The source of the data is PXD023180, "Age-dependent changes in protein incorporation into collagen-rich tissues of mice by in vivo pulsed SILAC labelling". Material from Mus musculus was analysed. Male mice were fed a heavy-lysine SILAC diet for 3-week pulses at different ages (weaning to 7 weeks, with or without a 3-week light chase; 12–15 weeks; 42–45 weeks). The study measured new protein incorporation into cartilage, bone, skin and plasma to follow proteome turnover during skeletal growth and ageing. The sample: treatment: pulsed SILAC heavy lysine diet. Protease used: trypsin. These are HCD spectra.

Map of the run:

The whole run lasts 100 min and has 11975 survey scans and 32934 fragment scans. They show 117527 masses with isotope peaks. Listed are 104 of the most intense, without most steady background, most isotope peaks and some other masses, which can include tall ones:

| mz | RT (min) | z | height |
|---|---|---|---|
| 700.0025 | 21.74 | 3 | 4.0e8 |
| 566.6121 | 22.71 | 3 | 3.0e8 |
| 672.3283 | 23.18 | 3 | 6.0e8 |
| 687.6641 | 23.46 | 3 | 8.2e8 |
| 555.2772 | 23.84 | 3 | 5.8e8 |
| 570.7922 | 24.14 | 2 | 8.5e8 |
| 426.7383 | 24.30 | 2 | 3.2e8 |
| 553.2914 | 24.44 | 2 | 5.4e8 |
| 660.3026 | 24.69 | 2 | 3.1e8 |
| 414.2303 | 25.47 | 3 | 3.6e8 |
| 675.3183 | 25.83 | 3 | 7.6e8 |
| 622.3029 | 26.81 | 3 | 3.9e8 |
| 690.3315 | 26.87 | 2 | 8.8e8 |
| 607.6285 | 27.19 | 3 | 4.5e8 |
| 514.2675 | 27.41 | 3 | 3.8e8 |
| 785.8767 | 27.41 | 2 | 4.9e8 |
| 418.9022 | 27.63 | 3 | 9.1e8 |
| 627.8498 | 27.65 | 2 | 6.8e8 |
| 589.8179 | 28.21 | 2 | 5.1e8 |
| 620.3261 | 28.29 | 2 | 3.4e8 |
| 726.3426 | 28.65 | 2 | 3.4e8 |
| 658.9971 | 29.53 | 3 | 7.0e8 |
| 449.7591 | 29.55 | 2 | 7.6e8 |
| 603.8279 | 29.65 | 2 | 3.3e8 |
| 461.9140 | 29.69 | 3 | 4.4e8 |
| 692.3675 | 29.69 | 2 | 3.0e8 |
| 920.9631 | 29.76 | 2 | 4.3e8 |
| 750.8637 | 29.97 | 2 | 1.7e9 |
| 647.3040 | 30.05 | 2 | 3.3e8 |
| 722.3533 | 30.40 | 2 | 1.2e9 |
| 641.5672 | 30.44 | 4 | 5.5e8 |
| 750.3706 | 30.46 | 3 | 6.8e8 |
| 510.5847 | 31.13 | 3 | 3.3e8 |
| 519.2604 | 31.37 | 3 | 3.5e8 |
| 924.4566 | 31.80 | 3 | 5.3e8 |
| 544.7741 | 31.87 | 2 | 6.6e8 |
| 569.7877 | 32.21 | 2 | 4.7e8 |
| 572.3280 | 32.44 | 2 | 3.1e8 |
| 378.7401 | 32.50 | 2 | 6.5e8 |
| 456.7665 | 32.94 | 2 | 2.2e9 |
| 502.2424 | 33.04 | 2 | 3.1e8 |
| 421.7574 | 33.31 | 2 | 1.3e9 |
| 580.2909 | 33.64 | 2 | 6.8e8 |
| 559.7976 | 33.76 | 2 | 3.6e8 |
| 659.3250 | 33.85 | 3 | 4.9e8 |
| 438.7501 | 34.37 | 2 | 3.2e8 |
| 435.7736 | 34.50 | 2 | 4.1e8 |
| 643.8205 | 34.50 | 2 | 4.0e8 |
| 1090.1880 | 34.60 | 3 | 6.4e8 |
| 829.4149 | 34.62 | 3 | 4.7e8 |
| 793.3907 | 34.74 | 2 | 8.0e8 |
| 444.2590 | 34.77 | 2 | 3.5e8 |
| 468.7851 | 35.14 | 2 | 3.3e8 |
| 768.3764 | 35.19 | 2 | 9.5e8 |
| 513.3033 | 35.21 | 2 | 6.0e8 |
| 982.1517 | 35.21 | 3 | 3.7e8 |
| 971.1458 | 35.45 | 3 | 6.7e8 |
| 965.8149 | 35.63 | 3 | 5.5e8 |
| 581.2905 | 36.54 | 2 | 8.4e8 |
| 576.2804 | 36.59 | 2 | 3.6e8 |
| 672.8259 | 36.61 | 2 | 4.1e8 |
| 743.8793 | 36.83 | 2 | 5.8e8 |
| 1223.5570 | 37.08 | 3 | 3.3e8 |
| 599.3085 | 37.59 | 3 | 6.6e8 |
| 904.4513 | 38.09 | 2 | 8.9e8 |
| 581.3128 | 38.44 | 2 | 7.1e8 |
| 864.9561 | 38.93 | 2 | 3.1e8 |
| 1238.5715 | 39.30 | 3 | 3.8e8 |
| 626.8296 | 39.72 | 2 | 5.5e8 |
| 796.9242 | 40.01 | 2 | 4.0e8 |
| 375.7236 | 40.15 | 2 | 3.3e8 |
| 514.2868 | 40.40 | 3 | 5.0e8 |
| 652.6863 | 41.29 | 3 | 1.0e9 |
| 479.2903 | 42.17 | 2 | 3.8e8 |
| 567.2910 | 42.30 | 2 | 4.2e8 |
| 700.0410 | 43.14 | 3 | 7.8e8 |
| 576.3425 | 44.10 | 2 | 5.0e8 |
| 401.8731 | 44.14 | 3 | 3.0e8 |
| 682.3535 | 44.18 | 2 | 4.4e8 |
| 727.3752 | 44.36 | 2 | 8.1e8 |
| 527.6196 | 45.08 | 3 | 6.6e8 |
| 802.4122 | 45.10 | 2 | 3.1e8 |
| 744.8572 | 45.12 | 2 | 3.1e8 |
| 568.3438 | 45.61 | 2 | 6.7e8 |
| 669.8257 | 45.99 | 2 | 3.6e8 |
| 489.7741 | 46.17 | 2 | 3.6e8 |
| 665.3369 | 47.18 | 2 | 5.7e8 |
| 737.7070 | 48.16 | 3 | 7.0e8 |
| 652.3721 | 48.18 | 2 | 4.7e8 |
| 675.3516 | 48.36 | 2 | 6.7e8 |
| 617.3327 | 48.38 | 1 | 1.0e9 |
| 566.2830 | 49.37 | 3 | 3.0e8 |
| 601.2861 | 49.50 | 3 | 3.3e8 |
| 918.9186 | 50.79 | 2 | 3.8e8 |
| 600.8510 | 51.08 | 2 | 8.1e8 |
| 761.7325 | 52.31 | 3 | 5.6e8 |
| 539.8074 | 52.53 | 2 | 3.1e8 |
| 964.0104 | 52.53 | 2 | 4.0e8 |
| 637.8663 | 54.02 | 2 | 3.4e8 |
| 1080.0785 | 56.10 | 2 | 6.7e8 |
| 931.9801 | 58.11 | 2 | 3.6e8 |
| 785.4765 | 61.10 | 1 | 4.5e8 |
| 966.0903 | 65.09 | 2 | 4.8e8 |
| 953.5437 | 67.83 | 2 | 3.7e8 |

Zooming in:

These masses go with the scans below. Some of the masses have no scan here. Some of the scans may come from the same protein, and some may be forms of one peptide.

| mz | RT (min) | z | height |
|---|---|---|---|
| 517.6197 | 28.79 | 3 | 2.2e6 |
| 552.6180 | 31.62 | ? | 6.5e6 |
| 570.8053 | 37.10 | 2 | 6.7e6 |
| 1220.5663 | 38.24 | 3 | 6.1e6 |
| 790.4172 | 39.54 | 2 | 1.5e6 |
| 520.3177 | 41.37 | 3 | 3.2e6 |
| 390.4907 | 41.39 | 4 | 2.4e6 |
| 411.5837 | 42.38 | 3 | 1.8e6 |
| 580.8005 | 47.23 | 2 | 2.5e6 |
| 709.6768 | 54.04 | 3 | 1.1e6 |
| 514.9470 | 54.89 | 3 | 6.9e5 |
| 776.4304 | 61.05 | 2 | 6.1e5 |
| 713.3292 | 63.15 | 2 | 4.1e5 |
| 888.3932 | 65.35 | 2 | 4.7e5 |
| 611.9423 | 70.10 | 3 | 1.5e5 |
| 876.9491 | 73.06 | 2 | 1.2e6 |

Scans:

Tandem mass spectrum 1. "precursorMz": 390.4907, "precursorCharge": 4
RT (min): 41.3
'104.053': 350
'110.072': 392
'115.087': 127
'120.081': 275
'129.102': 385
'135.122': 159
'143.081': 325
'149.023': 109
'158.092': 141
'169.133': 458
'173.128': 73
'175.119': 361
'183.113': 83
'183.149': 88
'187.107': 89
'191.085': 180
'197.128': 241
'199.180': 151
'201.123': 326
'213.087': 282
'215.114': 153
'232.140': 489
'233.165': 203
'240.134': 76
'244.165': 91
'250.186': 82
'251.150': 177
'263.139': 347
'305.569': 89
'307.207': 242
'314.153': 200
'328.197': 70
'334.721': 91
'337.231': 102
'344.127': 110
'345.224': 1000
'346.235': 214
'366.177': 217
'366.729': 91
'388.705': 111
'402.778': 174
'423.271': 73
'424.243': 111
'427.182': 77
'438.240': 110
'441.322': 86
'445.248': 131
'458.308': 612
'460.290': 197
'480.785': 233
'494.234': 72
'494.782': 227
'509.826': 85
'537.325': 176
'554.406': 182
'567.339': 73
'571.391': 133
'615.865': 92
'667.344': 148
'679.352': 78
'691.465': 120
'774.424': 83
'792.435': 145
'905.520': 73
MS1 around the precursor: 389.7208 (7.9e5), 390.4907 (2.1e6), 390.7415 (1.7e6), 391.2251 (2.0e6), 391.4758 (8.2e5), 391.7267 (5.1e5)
Candidate sequences:
1. IDHQGKLPVLLLGR	firm, 99%
Protein: Serine protease HTRA1 (Htra1, Q9R118)
Matched peaks: y1 (175.119) | y2 (232.140) | y3 (345.224) | y4 (458.308) | y5 (571.391) | b3 (366.177) | b4 (494.234) | b6 (679.352) | b7 (792.435) | b8^2 (445.248) | b9^2 (494.782) | y1-17 (158.092) | y2-17 (215.114) | y3-17 (328.197) | b7-18 (774.424) | a2 (201.123) | Imm-H (110.072)

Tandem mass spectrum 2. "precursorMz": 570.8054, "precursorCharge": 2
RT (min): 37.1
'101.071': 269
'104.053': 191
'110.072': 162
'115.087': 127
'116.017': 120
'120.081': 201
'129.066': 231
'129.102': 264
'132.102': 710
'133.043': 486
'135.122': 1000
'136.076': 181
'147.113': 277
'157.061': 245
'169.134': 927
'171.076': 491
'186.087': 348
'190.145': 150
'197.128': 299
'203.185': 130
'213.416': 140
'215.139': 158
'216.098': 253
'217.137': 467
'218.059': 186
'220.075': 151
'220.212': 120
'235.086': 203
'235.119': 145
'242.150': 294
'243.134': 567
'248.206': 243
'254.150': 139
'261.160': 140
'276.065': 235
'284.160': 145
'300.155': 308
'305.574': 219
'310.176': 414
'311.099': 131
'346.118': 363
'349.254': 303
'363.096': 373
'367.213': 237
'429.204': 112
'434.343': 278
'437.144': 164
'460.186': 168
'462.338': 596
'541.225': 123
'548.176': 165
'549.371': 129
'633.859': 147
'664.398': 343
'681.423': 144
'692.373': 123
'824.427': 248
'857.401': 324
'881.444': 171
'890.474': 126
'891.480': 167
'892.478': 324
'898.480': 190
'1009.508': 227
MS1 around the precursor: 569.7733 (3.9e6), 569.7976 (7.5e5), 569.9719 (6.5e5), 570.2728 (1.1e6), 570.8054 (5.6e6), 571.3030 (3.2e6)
Candidate sequences:
1. K(+6)ITISDC(cam)GQL	firm, 99%
Protein: Peptidyl-prolyl cis-trans isomerase A (Ppia, P17742)
Matched peaks: y1 (132.102) | b2 (248.206) | b3 (349.254) | b4 (462.338) | b5 (549.371) | b6 (664.398) | b7 (824.427) | b8 (881.444) | b9 (1009.508) | y2-18 (242.150) | y2-17 (243.134) | y3-17 (300.155) | y4-17 (460.186) | a2 (220.212) | a4 (434.343) | int(C(cam)GQ) (346.118) | int(SDC(cam)) (363.096) | Imm-Q (101.071) | Imm-C(cam) (133.043)

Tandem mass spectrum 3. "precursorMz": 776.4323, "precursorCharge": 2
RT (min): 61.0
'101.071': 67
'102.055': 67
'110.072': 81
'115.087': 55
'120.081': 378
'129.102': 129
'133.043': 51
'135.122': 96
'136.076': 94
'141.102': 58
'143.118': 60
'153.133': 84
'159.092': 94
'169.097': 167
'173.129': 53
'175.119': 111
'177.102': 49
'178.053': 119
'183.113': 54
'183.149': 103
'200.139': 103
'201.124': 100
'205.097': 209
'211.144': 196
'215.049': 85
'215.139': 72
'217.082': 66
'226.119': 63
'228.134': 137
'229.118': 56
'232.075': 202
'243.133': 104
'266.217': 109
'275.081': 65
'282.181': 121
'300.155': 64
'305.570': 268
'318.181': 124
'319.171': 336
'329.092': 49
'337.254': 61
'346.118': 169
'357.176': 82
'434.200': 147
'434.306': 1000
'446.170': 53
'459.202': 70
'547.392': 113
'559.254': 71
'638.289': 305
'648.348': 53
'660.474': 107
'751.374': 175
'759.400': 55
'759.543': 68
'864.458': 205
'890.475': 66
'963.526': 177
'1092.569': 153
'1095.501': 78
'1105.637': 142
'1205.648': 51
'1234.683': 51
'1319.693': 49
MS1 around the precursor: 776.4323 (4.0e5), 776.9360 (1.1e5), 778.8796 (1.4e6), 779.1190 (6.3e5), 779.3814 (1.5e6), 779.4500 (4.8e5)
Candidate sequences:
1. FGLEGC(cam)EVLIPALK(+6)	firm, 99%
Protein: 2-oxoglutarate dehydrogenase complex component E1 (Ogdh, Q60597)
Matched peaks: y1 (153.133) | y2 (266.217) | y3 (337.254) | y4 (434.306) | y5 (547.392) | y6 (660.474) | y7 (759.543) | y10 (1105.637) | y11 (1234.683) | b2 (205.097) | b3 (318.181) | y1-18 (135.122) | a2 (177.102) | int(IPA) (282.181) | int(GLE) (300.155) | int(GLEG) (357.176) | int(GC(cam)EV) (446.170) | Imm-E (102.055) | Imm-F (120.081) | Imm-C(cam) (133.043)

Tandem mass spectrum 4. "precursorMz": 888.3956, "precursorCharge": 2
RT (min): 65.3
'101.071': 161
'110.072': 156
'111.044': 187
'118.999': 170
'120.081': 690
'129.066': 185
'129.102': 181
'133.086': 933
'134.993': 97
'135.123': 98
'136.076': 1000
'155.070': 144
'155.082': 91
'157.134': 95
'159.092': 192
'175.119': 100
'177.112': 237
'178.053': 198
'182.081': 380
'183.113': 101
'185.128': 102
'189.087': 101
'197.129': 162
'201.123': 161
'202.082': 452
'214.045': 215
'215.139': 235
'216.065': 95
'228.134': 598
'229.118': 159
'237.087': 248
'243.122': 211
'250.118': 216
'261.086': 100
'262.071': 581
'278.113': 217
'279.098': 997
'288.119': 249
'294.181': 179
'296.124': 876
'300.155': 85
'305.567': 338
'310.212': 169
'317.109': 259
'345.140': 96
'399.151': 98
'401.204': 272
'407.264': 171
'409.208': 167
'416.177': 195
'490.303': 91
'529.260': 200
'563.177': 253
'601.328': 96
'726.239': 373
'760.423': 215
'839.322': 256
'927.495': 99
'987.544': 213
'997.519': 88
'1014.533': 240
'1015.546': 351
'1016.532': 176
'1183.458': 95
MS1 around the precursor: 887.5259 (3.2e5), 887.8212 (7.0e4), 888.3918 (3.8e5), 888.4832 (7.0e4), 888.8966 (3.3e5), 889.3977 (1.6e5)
Candidate sequences:
1. NSDMDYIQTDAIINY	firm, 99%
Protein: Serine protease HTRA1 (Htra1, Q9R118)
Matched peaks: y1 (182.081) | y2 (296.124) | y3 (409.208) | b2 (202.082) | b3 (317.109) | b5 (563.177) | b6 (726.239) | b7 (839.322) | b10 (1183.458) | y2-18 (278.113) | y2-17 (279.098) | int(TDA) (288.119) | int(DAI) (300.155) | int(QTD) (345.140) | int(TDAI) (401.204) | int(QTDA) (416.177) | Imm-Q (101.071) | Imm-Y (136.076)

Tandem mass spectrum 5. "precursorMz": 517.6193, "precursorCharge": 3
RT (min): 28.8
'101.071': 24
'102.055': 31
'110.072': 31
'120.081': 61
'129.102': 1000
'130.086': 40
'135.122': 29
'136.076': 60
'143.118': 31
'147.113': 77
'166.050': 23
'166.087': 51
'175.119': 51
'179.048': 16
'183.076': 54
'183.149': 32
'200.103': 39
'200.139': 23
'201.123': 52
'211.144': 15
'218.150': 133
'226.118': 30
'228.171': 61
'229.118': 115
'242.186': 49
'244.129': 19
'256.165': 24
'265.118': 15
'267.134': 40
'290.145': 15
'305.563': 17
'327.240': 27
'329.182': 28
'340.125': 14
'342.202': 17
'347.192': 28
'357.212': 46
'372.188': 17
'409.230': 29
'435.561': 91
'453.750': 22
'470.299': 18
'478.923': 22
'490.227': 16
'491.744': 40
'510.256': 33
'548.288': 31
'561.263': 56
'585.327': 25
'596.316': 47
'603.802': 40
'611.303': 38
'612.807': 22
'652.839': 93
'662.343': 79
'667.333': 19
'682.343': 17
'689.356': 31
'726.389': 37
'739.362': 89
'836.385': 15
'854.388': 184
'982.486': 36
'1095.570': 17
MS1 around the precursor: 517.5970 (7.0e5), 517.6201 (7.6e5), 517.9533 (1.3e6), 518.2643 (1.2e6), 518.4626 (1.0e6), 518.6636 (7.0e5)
Candidate sequences:
1. VKVELKN(deam)GATYEAK	firm, 99%
Protein: Serine protease HTRA1 (Htra1, Q9R118)
Matched peaks: y1 (147.113) | y2 (218.150) | y3 (347.192) | y4 (510.256) | y5 (611.303) | y6 (682.343) | y7 (739.362) | y8 (854.388) | y9 (982.486) | y9^2 (491.744) | y10 (1095.570) | y10^2 (548.288) | y11^2 (612.807) | y12^2 (662.343) | y13^2 (726.389) | b2 (228.171) | b3 (327.240) | y1-18 (129.102) | y1-17 (130.086) | y2-18 (200.139) | y2-17 (201.123) | y3-18 (329.182) | y8-18 (836.385) | y11-18^2 (603.802) | b2-17 (211.144) | int(VEL) (342.202) | int(KVE) (357.212) | int(KN(deam)GA) (372.188) | int(KVEL) (470.299) | Imm-E (102.055) | Imm-Y (136.076)

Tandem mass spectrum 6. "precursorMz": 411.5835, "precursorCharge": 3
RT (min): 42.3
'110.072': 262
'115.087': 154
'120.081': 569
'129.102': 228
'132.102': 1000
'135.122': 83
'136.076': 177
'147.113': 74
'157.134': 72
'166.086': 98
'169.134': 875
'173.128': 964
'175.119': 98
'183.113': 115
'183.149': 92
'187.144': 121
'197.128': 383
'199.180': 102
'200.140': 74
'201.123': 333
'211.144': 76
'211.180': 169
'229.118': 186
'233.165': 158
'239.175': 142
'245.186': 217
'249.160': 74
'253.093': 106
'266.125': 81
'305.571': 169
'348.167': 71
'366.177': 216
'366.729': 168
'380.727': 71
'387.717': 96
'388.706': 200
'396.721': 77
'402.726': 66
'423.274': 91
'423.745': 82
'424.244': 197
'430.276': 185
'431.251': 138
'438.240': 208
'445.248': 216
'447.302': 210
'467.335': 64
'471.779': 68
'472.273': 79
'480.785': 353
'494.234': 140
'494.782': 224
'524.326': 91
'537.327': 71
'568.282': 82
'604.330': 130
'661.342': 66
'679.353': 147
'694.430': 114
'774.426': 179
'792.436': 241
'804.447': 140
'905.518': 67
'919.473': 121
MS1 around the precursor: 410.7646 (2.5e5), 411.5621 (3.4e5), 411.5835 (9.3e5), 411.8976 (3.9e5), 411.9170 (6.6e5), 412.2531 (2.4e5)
Against scan 1, the neutral mass is about 326.21 Da lighter. Recurring here: scan 1's b3, b4, b6, b7, b8^2 and b9^2. Moved by the same mass: scan 1's y4 to 132.102 (y1 here), y5 to 245.186 (y2 here).
Candidate sequences:
1. IDHQGKLPVLL	firm, 99%
Protein: Serine protease HTRA1 (Htra1, Q9R118)
Matched peaks: y1 (132.102) | y2 (245.186) | b2 (229.118) | b3 (366.177) | b4 (494.234) | b6 (679.353) | b7 (792.436) | b7^2 (396.721) | b8^2 (445.248) | b9^2 (494.782) | b3-18 (348.167) | b6-18 (661.342) | b7-18 (774.426) | b7-18^2 (387.717) | a2 (201.123) | Imm-H (110.072)

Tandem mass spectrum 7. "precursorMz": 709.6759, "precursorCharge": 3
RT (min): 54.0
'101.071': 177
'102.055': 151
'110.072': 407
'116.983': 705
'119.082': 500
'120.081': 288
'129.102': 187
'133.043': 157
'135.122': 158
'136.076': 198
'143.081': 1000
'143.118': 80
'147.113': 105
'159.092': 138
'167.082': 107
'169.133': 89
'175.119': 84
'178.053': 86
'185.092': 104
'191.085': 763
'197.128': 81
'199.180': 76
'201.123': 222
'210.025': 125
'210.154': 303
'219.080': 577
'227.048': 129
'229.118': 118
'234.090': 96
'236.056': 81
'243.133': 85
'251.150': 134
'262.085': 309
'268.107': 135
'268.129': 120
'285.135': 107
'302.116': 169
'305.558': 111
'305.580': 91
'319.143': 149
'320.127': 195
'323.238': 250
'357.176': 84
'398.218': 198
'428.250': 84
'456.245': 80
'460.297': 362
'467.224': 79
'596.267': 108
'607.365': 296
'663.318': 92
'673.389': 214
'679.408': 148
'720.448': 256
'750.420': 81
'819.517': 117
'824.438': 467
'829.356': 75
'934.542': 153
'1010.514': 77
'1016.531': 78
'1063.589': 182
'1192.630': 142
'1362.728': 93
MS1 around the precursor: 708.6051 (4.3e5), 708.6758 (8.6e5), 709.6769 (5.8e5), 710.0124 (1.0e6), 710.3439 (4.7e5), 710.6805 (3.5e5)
Candidate sequences:
1. SMTC(cam)PSTGLEEDVLFHIGK(+6)	firm, 99%
Protein: 2-oxoglutarate dehydrogenase complex component E1 (Ogdh, Q60597)
Matched peaks: y2 (210.154) | y3 (323.238) | y4 (460.297) | y5 (607.365) | y6 (720.448) | y7 (819.517) | y8 (934.542) | y9 (1063.589) | y10 (1192.630) | y12 (1362.728) | y15^2 (824.438) | b2 (219.080) | b3 (320.127) | y1-18 (135.122) | b3-18 (302.116) | a2 (191.085) | int(LFH) (398.218) | int(PSTGL) (456.245) | Imm-E (102.055) | Imm-H (110.072) | Imm-F (120.081) | Imm-C(cam) (133.043)

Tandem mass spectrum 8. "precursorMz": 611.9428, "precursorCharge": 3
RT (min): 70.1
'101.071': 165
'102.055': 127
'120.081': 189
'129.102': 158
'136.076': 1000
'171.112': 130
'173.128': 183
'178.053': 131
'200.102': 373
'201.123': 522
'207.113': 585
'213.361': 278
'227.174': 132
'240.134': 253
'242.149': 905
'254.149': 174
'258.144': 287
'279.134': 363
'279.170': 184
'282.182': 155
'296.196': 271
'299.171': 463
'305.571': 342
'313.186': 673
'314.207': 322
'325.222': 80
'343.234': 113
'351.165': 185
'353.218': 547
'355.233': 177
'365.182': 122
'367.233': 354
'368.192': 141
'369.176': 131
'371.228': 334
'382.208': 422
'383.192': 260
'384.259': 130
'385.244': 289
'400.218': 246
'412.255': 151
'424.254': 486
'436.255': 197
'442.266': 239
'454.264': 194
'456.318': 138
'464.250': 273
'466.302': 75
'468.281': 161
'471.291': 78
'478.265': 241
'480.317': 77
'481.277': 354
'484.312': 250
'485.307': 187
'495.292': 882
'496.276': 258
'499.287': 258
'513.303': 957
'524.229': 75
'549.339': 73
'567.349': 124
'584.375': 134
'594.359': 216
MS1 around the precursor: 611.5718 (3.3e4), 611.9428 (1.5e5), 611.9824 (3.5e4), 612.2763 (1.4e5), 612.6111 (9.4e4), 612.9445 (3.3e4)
Candidate sequences: unknown

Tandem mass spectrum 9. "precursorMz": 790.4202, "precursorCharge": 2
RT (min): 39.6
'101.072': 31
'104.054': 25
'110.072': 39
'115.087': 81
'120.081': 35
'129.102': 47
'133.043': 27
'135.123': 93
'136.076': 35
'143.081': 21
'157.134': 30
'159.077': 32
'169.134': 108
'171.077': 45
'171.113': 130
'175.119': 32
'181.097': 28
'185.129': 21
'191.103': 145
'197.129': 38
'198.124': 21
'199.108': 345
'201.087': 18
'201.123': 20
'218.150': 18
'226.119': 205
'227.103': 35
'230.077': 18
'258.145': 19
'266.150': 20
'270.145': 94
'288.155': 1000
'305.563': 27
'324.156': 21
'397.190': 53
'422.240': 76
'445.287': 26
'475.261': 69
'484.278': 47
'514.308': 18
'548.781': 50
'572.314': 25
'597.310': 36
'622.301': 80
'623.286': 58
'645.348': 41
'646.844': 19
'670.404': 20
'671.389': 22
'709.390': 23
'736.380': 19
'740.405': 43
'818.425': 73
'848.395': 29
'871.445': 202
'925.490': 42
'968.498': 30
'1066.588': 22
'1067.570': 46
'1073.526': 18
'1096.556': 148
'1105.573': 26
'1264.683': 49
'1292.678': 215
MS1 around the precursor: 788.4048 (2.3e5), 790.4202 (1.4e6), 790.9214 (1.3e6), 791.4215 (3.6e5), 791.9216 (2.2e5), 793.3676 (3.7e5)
Candidate sequences:
1. GGK(+6)PEPPAMPQPVPTA	good, 90%
Protein: Small ribosomal subunit protein uS3 (Rps3, P62908)
Matched peaks: y2 (191.103) | y3 (288.155) | y5 (484.278) | y7 (709.390) | y11 (1105.573) | b5 (475.261) | b6 (572.314) | b8 (740.405) | b9 (871.445) | b10 (968.498) | b11 (1096.556) | b11^2 (548.781) | b12^2 (597.310) | b13 (1292.678) | b13^2 (646.844) | y3-18 (270.145) | a13 (1264.683) | int(PV-28) (169.134) | int(PT-28) (171.113) | int(PT-18) (181.097) | int(PV) (197.129) | int(PQ-28) (198.124) | int(PT) (199.108) | int(PQ) (226.119) | int(PE) (227.103) | int(PPA) (266.150) | int(PEP) (324.156) | int(PPAM) (397.190) | int(PQPV) (422.240) | int(PPAMPQ) (622.301) | int(PEPPAM) (623.286) | Imm-Q (101.072) | Imm-M (104.054)

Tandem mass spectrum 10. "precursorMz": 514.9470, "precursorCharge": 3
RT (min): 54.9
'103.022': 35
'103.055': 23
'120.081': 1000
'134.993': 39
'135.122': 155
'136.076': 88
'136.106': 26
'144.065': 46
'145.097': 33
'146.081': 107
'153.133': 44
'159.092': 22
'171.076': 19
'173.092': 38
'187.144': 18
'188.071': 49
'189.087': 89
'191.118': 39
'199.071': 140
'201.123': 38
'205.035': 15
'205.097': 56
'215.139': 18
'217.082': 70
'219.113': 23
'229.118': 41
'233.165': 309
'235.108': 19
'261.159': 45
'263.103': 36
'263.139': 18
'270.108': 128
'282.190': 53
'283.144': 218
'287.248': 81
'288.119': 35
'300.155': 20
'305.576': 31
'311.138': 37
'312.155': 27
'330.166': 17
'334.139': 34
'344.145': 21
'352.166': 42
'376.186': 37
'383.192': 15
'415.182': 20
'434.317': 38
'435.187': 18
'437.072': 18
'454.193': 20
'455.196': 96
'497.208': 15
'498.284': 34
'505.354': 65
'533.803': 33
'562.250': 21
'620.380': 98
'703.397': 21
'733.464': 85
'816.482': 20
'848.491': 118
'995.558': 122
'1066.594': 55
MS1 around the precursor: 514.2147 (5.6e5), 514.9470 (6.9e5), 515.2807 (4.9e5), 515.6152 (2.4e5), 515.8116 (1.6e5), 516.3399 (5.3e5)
Candidate sequences:
1. FLDTAFDLDAFK(+6)K(+6)	firm, 99%
Protein: 2-oxoglutarate dehydrogenase complex component E1 (Ogdh, Q60597)
Matched peaks: y1 (153.133) | y2 (287.248) | y3 (434.317) | y4 (505.354) | y5 (620.380) | y6 (733.464) | y7 (848.491) | y8 (995.558) | y8^2 (498.284) | y9 (1066.594) | y9^2 (533.803) | b2 (261.159) | b3 (376.186) | y1-18 (135.122) | y1-17 (136.106) | a2 (233.165) | int(TA-28) (145.097) | int(TA) (173.092) | int(DT-28) (189.087) | int(AF-28) (191.118) | int(DT-18) (199.071) | int(LD-28) (201.123) | int(DT) (217.082) | int(AF) (219.113) | int(LD) (229.118) | int(FD-28) (235.108) | int(FD) (263.103) | int(DTA-18) (270.108) | int(FK(+6)) (282.190) | int(DTA) (288.119) | int(LDA) (300.155) | int(LDT-18) (312.155) | int(LDT) (330.166) | int(AFD) (334.139) | int(DLD) (344.145) | int(DLDA) (415.182) | int(DTAF) (435.187) | Imm-F (120.081)

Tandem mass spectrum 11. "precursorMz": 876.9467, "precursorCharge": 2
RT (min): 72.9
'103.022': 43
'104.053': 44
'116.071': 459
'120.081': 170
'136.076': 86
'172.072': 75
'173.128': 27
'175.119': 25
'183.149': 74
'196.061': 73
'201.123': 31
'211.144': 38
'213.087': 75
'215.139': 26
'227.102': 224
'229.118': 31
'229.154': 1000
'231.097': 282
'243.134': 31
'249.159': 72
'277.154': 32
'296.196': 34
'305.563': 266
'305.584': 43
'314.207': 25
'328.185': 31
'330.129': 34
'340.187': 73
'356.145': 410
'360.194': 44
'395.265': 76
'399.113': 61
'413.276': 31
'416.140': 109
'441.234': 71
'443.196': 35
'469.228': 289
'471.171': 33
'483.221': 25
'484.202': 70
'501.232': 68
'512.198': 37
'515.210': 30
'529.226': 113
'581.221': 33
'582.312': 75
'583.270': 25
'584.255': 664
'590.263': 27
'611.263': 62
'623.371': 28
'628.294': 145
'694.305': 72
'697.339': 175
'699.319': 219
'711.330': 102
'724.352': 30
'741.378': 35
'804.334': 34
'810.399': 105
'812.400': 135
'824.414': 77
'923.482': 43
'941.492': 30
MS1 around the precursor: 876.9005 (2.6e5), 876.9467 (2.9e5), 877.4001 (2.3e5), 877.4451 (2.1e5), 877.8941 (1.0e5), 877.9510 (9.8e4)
Candidate sequences:
1. GNEDIVITVIPEEIDP	firm, 99%
Protein: Serine protease HTRA1 (Htra1, Q9R118)
Matched peaks: y1 (116.071) | y2 (231.097) | y6 (699.319) | y7 (812.400) | b2 (172.072) | b4 (416.140) | b5 (529.226) | b6 (628.294) | b7 (741.378) | b9 (941.492) | y2-18 (213.087) | y5-18 (584.255) | b4-17 (399.113) | b5-17 (512.198) | b6-17 (611.263) | b7-17 (724.352) | b8-18 (824.414) | b9-18 (923.482) | a5 (501.232) | int(VIT-18) (296.196) | int(VIT) (314.207) | int(DIV) (328.185) | int(IPE) (340.187) | int(PEE) (356.145) | int(VITV) (413.276) | int(IPEE) (469.228)

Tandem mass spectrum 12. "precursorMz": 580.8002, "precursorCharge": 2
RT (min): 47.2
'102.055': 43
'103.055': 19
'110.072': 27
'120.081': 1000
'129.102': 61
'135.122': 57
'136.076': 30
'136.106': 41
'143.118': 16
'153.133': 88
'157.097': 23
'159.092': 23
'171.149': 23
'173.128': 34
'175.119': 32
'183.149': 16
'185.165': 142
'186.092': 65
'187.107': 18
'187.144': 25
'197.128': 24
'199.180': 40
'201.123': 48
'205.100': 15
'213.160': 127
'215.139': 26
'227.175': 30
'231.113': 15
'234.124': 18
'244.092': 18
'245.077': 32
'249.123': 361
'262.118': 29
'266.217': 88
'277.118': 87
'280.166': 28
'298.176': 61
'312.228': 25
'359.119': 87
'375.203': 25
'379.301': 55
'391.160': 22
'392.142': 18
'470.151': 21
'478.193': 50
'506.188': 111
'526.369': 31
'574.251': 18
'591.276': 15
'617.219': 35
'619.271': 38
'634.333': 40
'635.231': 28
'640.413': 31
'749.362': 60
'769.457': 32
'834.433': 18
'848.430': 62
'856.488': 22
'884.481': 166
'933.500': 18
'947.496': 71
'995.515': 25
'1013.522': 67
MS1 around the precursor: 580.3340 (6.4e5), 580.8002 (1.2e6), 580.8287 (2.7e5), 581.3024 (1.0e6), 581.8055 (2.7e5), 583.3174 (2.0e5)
Candidate sequences:
1. FEDENFILK(+6)	firm, 99%
Protein: Peptidyl-prolyl cis-trans isomerase A (Ppia, P17742)
Matched peaks: y1 (153.133) | y2 (266.217) | y3 (379.301) | y4 (526.369) | y5 (640.413) | y6 (769.457) | y7 (884.481) | y8 (1013.522) | b2 (277.118) | b3 (392.142) | b5 (635.231) | y1-18 (135.122) | y1-17 (136.106) | y8-18 (995.515) | b5-18 (617.219) | a2 (249.123) | int(IL-28) (199.180) | int(IL) (227.175) | int(NF-28) (234.124) | int(EN) (244.092) | int(ED) (245.077) | int(NF) (262.118) | int(DEN) (359.119) | int(NFI) (375.203) | int(ENF) (391.160) | int(DENF) (506.188) | Imm-E (102.055) | Imm-F (120.081)

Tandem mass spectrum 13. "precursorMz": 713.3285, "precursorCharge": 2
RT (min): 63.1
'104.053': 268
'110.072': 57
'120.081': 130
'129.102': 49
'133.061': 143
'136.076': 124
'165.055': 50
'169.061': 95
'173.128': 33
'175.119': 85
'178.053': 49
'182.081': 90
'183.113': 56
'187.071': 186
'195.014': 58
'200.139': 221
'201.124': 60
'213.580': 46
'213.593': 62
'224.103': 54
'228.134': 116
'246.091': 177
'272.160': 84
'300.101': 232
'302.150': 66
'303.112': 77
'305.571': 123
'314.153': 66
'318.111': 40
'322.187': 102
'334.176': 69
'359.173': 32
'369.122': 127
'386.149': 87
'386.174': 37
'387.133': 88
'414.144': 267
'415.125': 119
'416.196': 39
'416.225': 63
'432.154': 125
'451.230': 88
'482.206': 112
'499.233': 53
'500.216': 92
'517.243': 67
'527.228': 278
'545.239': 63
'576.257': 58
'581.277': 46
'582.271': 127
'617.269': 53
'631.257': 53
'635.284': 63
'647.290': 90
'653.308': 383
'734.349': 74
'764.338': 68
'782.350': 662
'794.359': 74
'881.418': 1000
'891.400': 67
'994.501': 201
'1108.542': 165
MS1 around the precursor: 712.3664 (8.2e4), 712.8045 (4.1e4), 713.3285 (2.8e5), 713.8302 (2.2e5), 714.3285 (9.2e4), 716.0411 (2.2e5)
Candidate sequences:
1. EGMNIVEAMERF	firm, 99%
Protein: Peptidyl-prolyl cis-trans isomerase A (Ppia, P17742)
Matched peaks: y2 (322.187) | y3 (451.230) | y4 (582.271) | y5 (653.308) | y6 (782.350) | y7 (881.418) | y8 (994.501) | y9 (1108.542) | b2 (187.071) | b3 (318.111) | b4 (432.154) | b5 (545.239) | y6-18 (764.338) | b2-18 (169.061) | b3-18 (300.101) | b4-18 (414.144) | b4-17 (415.125) | b5-18 (527.228) | a5 (517.243) | int(NI-28) (200.139) | int(NI) (228.134) | int(MN) (246.091) | int(GMN) (303.112) | int(MNI) (359.173) | int(GMNI) (416.196) | Imm-M (104.053) | Imm-F (120.081)

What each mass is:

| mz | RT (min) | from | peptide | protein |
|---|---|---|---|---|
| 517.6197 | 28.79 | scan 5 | VKVELKN(deam)GATYEAK | Htra1 |
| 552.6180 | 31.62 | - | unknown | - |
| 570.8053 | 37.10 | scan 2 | K(+6)ITISDC(cam)GQL | Ppia |
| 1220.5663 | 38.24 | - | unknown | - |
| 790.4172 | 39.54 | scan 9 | GGK(+6)PEPPAMPQPVPTA | Rps3 |
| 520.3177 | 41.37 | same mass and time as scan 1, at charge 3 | IDHQGKLPVLLLGR | Htra1 |
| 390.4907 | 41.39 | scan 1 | IDHQGKLPVLLLGR | Htra1 |
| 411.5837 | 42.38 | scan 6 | IDHQGKLPVLL | Htra1 |
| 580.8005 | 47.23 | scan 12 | FEDENFILK(+6) | Ppia |
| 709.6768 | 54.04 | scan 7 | SMTC(cam)PSTGLEEDVLFHIGK(+6) | Ogdh |
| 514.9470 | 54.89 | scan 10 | FLDTAFDLDAFK(+6)K(+6) | Ogdh |
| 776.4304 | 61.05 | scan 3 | FGLEGC(cam)EVLIPALK(+6) | Ogdh |
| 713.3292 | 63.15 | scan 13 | EGMNIVEAMERF | Ppia |
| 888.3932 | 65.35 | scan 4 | NSDMDYIQTDAIINY | Htra1 |
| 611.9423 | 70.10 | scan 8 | unknown | - |
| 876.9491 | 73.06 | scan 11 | GNEDIVITVIPEEIDP | Htra1 |

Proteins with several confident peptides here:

- Scans 1, 4, 5, 6 and 11: 5 peptides of Serine protease HTRA1 (Htra1, Q9R118). These scans cover residues 228-241, 256-269, 311-325 and 465-480 of its 480 residues.
- Scans 2, 12 and 13: 3 peptides of Peptidyl-prolyl cis-trans isomerase A (Ppia, P17742). These scans cover residues 83-91, 134-145 and 155-164 of its 164 residues.
- Scans 3, 7 and 10: 3 peptides of 2-oxoglutarate dehydrogenase complex component E1 (Ogdh, Q60597). These scans cover residues 278-291, 601-619 and 1009-1021 of its 1023 residues.